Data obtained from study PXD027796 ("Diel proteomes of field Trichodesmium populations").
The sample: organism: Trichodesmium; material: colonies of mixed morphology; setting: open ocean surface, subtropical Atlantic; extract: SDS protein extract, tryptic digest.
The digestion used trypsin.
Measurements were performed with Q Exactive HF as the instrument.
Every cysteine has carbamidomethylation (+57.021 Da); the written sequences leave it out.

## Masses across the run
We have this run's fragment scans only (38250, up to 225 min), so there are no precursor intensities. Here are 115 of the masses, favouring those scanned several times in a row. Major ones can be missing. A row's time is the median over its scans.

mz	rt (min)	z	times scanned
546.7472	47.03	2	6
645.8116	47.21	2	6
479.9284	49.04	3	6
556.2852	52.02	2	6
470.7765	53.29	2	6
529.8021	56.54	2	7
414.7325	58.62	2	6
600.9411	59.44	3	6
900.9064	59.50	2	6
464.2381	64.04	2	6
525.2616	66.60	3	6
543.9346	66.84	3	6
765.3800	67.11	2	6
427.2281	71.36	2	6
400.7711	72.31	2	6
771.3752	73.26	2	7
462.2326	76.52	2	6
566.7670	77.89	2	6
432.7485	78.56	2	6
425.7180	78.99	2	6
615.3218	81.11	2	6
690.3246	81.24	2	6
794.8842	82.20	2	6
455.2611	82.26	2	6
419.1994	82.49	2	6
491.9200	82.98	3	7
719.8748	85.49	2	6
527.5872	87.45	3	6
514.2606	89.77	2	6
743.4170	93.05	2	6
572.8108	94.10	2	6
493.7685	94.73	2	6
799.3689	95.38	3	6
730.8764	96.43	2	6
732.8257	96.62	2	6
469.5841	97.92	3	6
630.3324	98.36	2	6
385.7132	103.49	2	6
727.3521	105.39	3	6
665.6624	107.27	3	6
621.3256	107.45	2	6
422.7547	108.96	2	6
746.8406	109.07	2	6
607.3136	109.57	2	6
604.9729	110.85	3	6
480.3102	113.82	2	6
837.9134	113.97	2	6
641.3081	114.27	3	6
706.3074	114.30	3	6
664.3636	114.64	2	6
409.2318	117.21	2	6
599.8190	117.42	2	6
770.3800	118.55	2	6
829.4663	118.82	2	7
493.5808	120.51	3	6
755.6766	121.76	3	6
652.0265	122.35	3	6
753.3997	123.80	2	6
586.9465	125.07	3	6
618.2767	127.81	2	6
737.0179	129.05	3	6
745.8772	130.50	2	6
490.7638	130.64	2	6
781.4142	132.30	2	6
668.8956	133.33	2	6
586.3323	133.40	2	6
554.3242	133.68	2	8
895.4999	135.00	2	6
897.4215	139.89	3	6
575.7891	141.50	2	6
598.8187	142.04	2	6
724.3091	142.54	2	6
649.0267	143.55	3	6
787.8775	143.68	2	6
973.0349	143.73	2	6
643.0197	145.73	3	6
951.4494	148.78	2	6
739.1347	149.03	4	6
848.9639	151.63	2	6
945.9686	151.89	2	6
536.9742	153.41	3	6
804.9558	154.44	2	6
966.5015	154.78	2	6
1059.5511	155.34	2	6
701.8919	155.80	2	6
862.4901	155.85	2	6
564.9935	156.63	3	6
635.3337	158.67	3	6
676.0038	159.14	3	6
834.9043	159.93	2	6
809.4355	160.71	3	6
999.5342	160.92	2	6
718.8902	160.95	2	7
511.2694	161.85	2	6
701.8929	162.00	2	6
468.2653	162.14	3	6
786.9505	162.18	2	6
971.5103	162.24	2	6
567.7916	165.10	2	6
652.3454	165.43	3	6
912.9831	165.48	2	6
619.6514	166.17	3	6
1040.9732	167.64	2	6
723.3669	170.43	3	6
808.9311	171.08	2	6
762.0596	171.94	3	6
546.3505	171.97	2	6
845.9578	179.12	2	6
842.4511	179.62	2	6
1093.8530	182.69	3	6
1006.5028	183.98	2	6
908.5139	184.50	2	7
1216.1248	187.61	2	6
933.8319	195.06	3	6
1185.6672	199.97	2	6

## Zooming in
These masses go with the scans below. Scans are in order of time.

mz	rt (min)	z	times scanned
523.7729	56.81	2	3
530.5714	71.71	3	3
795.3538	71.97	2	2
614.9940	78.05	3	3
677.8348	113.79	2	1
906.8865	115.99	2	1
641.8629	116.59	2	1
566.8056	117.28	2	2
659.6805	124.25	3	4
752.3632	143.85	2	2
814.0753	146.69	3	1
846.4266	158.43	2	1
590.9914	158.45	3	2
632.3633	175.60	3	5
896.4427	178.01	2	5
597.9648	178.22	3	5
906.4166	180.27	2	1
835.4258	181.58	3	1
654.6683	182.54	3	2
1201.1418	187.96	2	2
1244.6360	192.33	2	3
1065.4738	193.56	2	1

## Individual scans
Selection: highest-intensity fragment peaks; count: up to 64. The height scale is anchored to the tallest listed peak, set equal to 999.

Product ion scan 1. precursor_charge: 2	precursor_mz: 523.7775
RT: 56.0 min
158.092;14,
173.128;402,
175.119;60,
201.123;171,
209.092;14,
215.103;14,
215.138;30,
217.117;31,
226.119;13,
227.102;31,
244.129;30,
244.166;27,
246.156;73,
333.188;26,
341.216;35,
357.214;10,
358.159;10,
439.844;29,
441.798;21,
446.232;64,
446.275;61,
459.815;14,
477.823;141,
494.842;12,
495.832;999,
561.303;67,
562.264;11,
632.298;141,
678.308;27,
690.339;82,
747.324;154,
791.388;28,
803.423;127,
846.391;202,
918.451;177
Assigned peaks:
158.092,y1-NH3
175.119,y1
226.119,b2-H2O
227.102,b2-NH3
244.129,b2
357.214,b3
561.303,y5
690.339,y6
803.423,y7
918.451,y8
Ranking: {"KDLED(+14.02)LGSR": 0.20, "KDLEDLGSR(+14.02)": 0.15}

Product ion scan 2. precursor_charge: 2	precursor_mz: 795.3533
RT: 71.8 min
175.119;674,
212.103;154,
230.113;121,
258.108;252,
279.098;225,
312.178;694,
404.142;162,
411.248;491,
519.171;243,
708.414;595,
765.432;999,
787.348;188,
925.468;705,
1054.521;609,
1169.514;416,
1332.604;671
Assigned peaks:
175.119,y1
230.113,a2
258.108,b2
279.098,internal YD
312.178,y2
404.142,b3-NH3
411.248,y3
519.171,b4-NH3
708.414,y6
765.432,y7
925.468,y8
1054.521,y9
1332.604,y11
Ranking: {"QEYDECGPSIVHR": 0.99}

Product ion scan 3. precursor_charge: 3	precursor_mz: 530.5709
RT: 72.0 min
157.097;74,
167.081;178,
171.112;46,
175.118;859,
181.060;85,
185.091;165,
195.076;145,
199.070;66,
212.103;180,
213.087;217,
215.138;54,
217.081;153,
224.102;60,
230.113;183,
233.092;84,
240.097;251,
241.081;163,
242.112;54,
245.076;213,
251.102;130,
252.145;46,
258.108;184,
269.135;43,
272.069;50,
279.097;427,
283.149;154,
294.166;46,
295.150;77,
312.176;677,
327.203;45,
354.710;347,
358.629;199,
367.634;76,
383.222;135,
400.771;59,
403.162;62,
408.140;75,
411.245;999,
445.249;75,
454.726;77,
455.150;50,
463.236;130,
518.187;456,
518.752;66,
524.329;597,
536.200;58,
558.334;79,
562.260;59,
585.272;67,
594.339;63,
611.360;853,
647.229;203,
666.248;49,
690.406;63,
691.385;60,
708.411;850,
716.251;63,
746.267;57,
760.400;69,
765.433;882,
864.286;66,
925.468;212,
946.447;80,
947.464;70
Same neutral mass as scan 2, at another charge and at about the same time. Recurring here: that scan's b2, y1, y2, y3, y6, y7 and y8.
Assigned peaks:
157.097,internal PS-CO
167.081,internal PS-H2O
175.118,y1
185.091,internal PS
217.081,internal DE-CO
224.102,internal GPS-H2O
230.113,a2
240.097,b2-H2O
241.081,b2-NH3
242.112,internal GPS
245.076,internal DE
251.102,internal YD-CO
258.108,b2
279.097,internal YD
294.166,y2-H2O
295.150,y2-NH3
312.176,y2
354.710,y6²⁺
383.222,y7²⁺
403.162,b3-H2O
408.140,internal EYD
411.245,y3
454.726,y8-NH3²⁺
463.236,y8²⁺
518.187,b4-H2O
518.752,y9-H2O²⁺
524.329,y4
536.200,b4
585.272,y10²⁺
594.339,y5-NH3
611.360,y5
647.229,b5-H2O
690.406,y6-H2O
691.385,y6-NH3
708.411,y6
765.433,y7
864.286,b7-H2O
925.468,y8
Ranking: {"QEYDECGPSIVHR": 0.99}

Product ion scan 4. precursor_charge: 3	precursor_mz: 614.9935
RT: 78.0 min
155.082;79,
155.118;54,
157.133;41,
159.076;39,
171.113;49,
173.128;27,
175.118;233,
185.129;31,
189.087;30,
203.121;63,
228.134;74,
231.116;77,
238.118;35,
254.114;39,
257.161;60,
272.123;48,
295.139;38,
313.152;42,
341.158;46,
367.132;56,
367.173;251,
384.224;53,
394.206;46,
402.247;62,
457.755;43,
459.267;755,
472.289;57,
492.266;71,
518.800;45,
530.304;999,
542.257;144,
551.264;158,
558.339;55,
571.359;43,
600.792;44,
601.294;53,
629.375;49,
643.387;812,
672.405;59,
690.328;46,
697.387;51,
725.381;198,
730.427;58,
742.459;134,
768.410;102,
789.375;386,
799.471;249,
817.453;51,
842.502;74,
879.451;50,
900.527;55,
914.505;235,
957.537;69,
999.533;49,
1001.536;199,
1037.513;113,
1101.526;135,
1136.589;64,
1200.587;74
Assigned peaks:
155.082,internal PG
157.133,internal IA-CO
159.076,internal AS
171.113,internal AV
175.118,y1
185.129,internal IA
203.121,a2
228.134,internal GAV
231.116,b2
257.161,y2-NH3
313.152,internal ASPG
402.247,y4
459.267,y5
518.800,y12-H2O²⁺
530.304,y6
542.257,b11-H2O²⁺
551.264,b11²⁺
600.792,b12²⁺
601.294,b12²⁺+i
643.387,y7
742.459,y8
789.375,b7
799.471,y9
879.451,b9-CH4SO
900.527,y10
957.537,y11
1037.513,b11-CH4SO
1101.526,b11
1136.589,b12-CH4SO
1200.587,b12
Ranking: {"VMM(+15.99)RPASPGTGVIAGGAVR": 0.80, "VMMRP(+15.99)ASPGTGVIAGGAVR": 0.10, "VM(+15.99)MRPASPGTGVIAGGAVR": 0.05}

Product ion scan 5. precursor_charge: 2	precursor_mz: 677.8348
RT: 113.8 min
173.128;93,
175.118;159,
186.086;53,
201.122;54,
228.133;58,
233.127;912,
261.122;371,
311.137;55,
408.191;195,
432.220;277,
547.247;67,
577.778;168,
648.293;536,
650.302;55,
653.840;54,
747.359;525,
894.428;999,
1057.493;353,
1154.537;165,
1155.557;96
Assigned peaks:
173.128,a2
175.118,y1
201.122,b2
233.127,internal PY-CO
261.122,internal PY
311.137,internal YF
408.191,internal PYF
432.220,y3
547.247,y4
577.778,y9²⁺
648.293,y5
747.359,y6
894.428,y7
1057.493,y8
1154.537,y9
Ranking: {"LSPYFVTDQER": 0.99}

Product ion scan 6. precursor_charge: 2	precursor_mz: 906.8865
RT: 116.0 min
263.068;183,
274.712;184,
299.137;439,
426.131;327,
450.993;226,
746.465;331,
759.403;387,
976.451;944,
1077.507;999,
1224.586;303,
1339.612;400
Assigned peaks:
263.068,internal M(+15.99)D
299.137,a2
426.131,internal YM(+15.99)D
759.403,y7
976.451,y9
1077.507,y10
1224.586,y11
1339.612,y12
Ranking: {"YYM(+15.99)DFTGCGNSLNVR": 0.90}

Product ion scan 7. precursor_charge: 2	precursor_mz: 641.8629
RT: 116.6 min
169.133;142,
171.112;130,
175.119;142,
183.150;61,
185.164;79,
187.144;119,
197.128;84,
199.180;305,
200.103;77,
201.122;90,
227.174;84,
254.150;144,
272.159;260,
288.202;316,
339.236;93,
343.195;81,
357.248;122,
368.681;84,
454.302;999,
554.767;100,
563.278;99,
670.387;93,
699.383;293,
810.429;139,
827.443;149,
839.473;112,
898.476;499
Assigned peaks:
171.112,b2
200.103,internal AQ
254.150,b3-H2O
272.159,b3
339.236,y3-H2O
343.195,internal GTLA
357.248,y3
454.302,y4
699.383,y6
827.443,y7
898.476,y8
Ranking: {"IGTLAQMNPPLK": 0.99}

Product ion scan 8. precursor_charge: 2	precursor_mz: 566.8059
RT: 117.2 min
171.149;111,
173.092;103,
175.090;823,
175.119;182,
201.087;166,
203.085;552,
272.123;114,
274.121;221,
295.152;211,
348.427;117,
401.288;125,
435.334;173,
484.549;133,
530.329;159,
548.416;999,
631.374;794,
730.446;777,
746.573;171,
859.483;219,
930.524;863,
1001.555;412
Assigned peaks:
173.092,internal AE-CO
175.090,a2
175.119,y1
201.087,internal AE
203.085,b2
272.123,internal AAE
274.121,b3
401.288,y3
530.329,y4
631.374,y5
730.446,y6
859.483,y7
930.524,y8
1001.555,y9
Ranking: {"MAAEVTEIIR": 0.50, "MAAEVTEILR": 0.50}

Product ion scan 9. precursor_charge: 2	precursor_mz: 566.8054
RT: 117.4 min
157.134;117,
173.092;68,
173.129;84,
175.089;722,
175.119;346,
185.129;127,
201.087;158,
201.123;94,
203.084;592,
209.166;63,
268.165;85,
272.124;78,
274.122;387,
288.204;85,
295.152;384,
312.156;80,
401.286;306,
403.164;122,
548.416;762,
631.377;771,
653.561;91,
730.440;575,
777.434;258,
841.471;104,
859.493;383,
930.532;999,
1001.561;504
Assigned peaks:
173.092,internal AE-CO
173.129,internal VT-CO
175.089,a2
175.119,y1
201.087,internal AE
201.123,internal VT
203.084,b2
272.124,internal AAE
274.122,b3
288.204,y2
401.286,y3
403.164,b4
631.377,y5
730.440,y6
841.471,y7-H2O
859.493,y7
930.532,y8
1001.561,y9
Ranking: {"MAAEVTEIIR": 0.50, "MAAEVTEILR": 0.50}

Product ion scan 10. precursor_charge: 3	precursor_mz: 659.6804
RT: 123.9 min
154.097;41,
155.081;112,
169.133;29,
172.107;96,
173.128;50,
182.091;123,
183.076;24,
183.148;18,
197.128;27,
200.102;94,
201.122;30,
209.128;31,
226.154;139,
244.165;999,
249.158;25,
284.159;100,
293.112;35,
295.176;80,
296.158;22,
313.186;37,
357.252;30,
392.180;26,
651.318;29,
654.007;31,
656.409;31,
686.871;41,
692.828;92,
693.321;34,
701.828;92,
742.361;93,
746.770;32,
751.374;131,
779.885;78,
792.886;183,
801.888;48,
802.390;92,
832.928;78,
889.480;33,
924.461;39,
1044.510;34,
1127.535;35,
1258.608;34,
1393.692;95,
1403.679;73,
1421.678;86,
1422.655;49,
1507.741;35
Assigned peaks: nothing assigned
Ranking: no reliable match

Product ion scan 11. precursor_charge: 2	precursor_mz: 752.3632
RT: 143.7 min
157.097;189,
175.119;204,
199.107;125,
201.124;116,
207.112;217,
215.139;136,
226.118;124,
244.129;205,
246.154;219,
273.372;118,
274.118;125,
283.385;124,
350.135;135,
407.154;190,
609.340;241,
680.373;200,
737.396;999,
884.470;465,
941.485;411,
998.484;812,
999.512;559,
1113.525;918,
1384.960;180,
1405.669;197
Assigned peaks:
157.097,b2
175.119,y1
226.118,b3-H2O
244.129,b3
246.154,y2
350.135,internal SFD
407.154,internal GSFD
609.340,y5
680.373,y6
737.396,y7
884.470,y8
941.485,y9
1113.525,y11
Ranking: {"VGSFDGGFGASYLAR": 0.99}

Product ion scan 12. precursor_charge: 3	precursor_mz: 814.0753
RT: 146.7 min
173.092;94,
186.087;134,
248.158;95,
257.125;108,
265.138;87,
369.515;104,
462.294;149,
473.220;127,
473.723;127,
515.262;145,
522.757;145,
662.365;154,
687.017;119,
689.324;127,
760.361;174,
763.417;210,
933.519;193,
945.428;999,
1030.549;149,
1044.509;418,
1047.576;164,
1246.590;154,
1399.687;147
Assigned peaks:
173.092,internal TA
186.087,internal GQ
248.158,y2
257.125,internal AGQ
462.294,y4
473.220,b10²⁺
473.723,b10²⁺+i
515.262,b5
522.757,b11²⁺
662.365,y6
689.324,b7
760.361,b8
763.417,y7
933.519,y9
945.428,b10
1030.549,y10-NH3
1044.509,b11
1047.576,y10
1246.590,b13
Ranking: {"RGETASSAGQVMAFNGLTAETLTK": 0.99}

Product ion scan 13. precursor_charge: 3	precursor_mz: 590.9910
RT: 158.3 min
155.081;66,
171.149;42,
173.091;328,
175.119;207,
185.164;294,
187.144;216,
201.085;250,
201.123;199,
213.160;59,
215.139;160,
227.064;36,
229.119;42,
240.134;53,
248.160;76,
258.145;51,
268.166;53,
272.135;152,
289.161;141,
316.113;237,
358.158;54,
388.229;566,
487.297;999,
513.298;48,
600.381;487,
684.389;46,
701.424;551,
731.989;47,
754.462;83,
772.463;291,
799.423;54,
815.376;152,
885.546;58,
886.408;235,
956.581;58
Assigned peaks:
173.091,a2
175.119,y1
185.164,internal LV-CO
187.144,internal TL-CO
201.085,b2
201.123,internal DI-CO
213.160,internal LV
215.139,internal TL
229.119,internal DI
240.134,internal EK-H2O
258.145,internal EK
272.135,y2-NH3
289.161,y2
316.113,b3
358.158,internal EDI
388.229,y3
487.297,y4
600.381,y5
701.424,y6
754.462,y7-H2O
772.463,y7
815.376,b7
885.546,y8
886.408,b8
956.581,y9
Ranking: {"AEDIEKEALATLVVNR": 0.99}

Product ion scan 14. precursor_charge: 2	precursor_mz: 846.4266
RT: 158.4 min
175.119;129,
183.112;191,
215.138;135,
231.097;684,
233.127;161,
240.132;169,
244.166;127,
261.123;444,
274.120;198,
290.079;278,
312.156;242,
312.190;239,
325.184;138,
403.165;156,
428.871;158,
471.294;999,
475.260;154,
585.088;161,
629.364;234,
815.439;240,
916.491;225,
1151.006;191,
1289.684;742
Assigned peaks:
215.138,internal IT
233.127,internal PY-CO
261.123,internal PY
274.120,b2
290.079,internal CE
403.165,b3
471.294,y4
629.364,y6
815.439,y7
916.491,y8
1289.684,y11
Ranking: {"ICEPYITWGTPNLK": 0.90}

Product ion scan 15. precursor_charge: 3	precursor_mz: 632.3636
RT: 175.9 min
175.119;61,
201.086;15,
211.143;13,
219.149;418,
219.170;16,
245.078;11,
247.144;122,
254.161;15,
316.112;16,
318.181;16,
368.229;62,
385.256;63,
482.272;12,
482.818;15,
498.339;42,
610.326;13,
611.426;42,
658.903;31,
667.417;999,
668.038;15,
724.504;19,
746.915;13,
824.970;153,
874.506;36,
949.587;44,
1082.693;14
Assigned peaks:
175.119,y1
201.086,internal AE
211.143,internal LP
219.149,a2
245.078,internal ED
247.144,b2
316.112,internal AED
318.181,b3
368.229,y3-NH3
385.256,y3
482.272,internal DPR(+14.02)V
498.339,y4
611.426,y5
658.903,y11-NH3²⁺
667.417,y11²⁺
746.915,b13-H2O²⁺
824.970,y14²⁺
874.506,y15²⁺
949.587,y8-H2O
Ranking: {"FVAEDPR(+14.02)VEQVLLPLR": 0.55, "FVAEDPRVE(+14.02)QVLLPLR": 0.25}

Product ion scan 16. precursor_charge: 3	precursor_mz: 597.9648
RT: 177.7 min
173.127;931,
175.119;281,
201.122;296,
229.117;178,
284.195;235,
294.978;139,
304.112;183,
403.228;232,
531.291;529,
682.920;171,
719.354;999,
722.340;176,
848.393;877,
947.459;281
Assigned peaks:
173.127,a2
175.119,y1
201.122,b2
229.117,internal DL
304.112,internal STD
403.228,y3
531.291,y4
719.354,y6
848.393,y7
947.459,y8
Ranking: {"SLSTDLEVVEGMQIDR": 0.90}

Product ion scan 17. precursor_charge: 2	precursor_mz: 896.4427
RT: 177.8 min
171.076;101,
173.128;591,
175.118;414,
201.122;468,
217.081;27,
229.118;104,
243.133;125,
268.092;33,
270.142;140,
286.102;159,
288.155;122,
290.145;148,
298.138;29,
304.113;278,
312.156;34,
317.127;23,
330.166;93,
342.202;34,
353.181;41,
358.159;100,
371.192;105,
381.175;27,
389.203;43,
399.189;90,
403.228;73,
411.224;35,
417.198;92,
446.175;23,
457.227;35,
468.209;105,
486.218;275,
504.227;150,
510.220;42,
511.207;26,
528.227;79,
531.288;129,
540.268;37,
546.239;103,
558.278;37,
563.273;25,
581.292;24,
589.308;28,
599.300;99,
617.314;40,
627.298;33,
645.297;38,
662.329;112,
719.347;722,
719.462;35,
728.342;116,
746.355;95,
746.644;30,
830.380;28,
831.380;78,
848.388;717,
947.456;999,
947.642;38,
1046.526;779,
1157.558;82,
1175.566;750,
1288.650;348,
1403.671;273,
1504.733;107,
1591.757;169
The same neutral mass as scan 16, in a different charge state and at about the same time. The peaks in common include scan 16's b2, y1, y3, y4, y6, y7 and y8.
Assigned peaks:
173.128,a2
175.118,y1
201.122,b2
217.081,internal TD
229.118,internal DL
243.133,internal LE
270.142,b3-H2O
286.102,internal STD-H2O
288.155,b3
290.145,y2
304.113,internal STD
312.156,internal TDL-H2O
317.127,internal GMQ
330.166,internal TDL
342.202,internal LEV
358.159,internal DLE
371.192,b4-H2O
389.203,b4
403.228,y3
417.198,internal LSTD
457.227,internal DLEV
486.218,b5-H2O
504.227,b5
531.288,y4
599.300,b6-H2O
617.314,b6
645.297,y5-NH3
662.329,y5
719.347,y6
728.342,b7-H2O
746.355,b7
830.380,y7-H2O
848.388,y7
947.456,y8
1046.526,y9
1157.558,y10-H2O
1175.566,y10
1288.650,y11
1403.671,y12
1504.733,y13
1591.757,y14
Ranking: {"SLSTDLEVVEGMQIDR": 0.99}

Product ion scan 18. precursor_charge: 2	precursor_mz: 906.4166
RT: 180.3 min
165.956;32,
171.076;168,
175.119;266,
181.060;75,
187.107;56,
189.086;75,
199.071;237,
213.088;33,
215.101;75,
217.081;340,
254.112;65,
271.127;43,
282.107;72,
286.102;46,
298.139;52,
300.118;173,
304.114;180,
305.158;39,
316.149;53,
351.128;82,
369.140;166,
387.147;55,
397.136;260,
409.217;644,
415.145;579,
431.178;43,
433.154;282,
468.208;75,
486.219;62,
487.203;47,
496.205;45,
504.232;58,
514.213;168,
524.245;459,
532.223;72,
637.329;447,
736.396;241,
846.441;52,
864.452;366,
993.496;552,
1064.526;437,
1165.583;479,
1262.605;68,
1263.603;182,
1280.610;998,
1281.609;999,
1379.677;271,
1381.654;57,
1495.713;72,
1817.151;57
Assigned peaks:
175.119,y1
187.107,internal DV-CO
189.086,a2
199.071,b2-H2O
215.101,internal DV
217.081,b2
286.102,internal STD-H2O
298.139,internal TDV-H2O
300.118,b3-H2O
304.114,internal STD
305.158,y2-NH3
316.149,internal TDV
409.217,y3
415.145,b4-H2O
431.178,internal TDVD
433.154,b4
504.232,a5
514.213,b5-H2O
524.245,y4
532.223,b5
637.329,y5
736.396,y6
846.441,y7-H2O
864.452,y7
993.496,y8
1064.526,y9
1165.583,y10
1262.605,y11-H2O
1280.610,y11
1281.609,y11+i
1379.677,y12
Ranking: {"ESTDVDTAEQVIDSFR": 0.99}

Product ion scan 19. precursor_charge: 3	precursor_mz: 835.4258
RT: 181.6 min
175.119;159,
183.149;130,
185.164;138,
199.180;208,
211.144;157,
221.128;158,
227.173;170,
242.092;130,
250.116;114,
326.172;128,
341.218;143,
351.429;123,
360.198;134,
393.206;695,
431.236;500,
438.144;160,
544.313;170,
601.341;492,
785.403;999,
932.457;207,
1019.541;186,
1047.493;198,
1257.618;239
Assigned peaks:
175.119,y1
183.149,internal PL-CO
199.180,a2
211.144,internal PL
227.173,b2
326.172,internal PLD
341.218,b3
360.198,y3
431.236,y4
438.144,internal NYC
601.341,y6
932.457,y8
1047.493,y9
1257.618,y11
Ranking: {"LINYCLVVGGTGPLDEW(+15.99)GIAGQR": 0.40}

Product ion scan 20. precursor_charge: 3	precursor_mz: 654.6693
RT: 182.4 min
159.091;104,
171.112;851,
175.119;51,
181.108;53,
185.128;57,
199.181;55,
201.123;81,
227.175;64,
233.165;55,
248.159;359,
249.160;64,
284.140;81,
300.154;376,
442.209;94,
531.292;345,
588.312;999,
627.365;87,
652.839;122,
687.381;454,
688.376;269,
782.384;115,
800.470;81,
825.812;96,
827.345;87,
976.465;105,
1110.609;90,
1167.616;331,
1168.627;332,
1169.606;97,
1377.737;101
Assigned peaks:
159.091,Imm-W
171.112,b2
248.159,y2
284.140,internal PW
300.154,b3
442.209,internal GPWT
531.292,y4
588.312,y5
652.839,y11²⁺
687.381,y6
782.384,y14²⁺
800.470,y7
1167.616,y10
1168.627,y10+i
Ranking: {"GLEVGMAHGYFIVGPWTK": 0.99}

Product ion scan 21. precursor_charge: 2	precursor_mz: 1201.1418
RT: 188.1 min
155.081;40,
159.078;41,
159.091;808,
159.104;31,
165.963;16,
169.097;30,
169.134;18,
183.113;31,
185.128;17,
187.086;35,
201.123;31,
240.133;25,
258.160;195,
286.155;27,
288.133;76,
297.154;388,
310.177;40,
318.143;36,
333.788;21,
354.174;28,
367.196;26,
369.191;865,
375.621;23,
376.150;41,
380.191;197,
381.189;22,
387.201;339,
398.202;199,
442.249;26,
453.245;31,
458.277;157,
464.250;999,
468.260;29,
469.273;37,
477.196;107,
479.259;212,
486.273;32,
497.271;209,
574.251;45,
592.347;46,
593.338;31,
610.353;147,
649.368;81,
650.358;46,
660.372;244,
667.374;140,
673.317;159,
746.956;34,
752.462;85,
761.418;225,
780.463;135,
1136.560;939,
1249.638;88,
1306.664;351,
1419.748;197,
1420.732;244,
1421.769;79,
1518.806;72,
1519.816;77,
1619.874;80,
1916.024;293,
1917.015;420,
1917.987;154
Assigned peaks: nothing assigned
Ranking: not identified

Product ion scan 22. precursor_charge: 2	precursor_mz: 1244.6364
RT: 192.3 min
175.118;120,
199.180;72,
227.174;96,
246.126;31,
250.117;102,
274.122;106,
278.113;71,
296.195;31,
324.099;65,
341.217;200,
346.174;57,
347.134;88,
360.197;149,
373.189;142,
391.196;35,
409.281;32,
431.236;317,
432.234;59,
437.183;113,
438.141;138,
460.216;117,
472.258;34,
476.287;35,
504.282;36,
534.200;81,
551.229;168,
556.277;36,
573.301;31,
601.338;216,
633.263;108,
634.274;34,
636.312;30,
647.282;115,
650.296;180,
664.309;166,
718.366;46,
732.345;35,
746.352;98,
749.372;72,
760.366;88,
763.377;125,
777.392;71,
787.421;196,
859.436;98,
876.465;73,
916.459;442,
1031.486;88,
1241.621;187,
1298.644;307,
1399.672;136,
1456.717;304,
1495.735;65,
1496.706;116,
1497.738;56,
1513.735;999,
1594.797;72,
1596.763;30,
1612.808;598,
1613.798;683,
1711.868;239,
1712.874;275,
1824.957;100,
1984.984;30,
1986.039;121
Assigned peaks:
175.118,y1
199.180,a2
227.174,b2
246.126,internal CL-CO
250.117,internal NY-CO
274.122,internal CL
278.113,internal NY
324.099,internal YC
341.217,b3
360.197,y3
373.189,internal CLV
391.196,internal INY
431.236,y4
437.183,internal YCL
438.141,internal NYC
472.258,internal CLVV
476.287,a4
504.282,b4
551.229,internal INYC
601.338,y6
636.312,a5
647.282,b5-NH3
664.309,b5
760.366,b6-NH3
777.392,b6
787.421,y7
859.436,b7-NH3
876.465,b7
916.459,y8
1031.486,y9
1241.621,y11
1298.644,y12
1456.717,y14
1495.735,y15-H2O
1496.706,y15-NH3
1513.735,y15
1594.797,y16-H2O
1612.808,y16
1613.798,y16+i
1711.868,y17
1712.874,y17+i
1824.957,y18
1984.984,y19
Ranking: {"LINYCLVVGGTGPLDEWGIAGQR": 0.99}

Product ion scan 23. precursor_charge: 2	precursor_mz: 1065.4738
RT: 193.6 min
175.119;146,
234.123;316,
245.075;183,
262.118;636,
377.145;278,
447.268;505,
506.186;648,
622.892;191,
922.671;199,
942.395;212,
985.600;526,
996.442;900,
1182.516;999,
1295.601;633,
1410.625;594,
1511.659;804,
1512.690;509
Assigned peaks:
175.119,y1
234.123,a2
245.075,internal DE
262.118,b2
377.145,b3
506.186,b4
996.442,y9
1182.516,y10
1295.601,y11
1410.625,y12
Ranking: {"NFDELTDLWGEM(+15.99)SDSAKR": 0.99}

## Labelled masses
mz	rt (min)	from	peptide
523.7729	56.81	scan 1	KDLED(+14.02)LGSR (only a guess)
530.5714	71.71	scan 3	QEYDECGPSIVHR
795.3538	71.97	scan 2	QEYDECGPSIVHR
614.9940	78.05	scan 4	VMM(+15.99)RPASPGTGVIAGGAVR (site uncertain)
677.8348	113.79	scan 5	LSPYFVTDQER
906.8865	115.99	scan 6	YYM(+15.99)DFTGCGNSLNVR
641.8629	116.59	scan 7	IGTLAQMNPPLK
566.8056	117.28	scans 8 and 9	MAAEVTEIIR (I or L uncertain)
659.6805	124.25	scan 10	unassigned
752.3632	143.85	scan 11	VGSFDGGFGASYLAR
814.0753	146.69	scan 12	RGETASSAGQVMAFNGLTAETLTK
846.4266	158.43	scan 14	ICEPYITWGTPNLK
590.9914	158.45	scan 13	AEDIEKEALATLVVNR
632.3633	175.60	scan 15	FVAEDPR(+14.02)VEQVLLPLR (uncertain)
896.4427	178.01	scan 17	SLSTDLEVVEGMQIDR
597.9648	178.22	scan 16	SLSTDLEVVEGMQIDR
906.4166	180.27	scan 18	ESTDVDTAEQVIDSFR
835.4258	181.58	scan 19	LINYCLVVGGTGPLDEW(+15.99)GIAGQR (only a guess)
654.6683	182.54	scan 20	GLEVGMAHGYFIVGPWTK
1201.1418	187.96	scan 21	unassigned
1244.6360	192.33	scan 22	LINYCLVVGGTGPLDEWGIAGQR
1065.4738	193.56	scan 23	NFDELTDLWGEM(+15.99)SDSAKR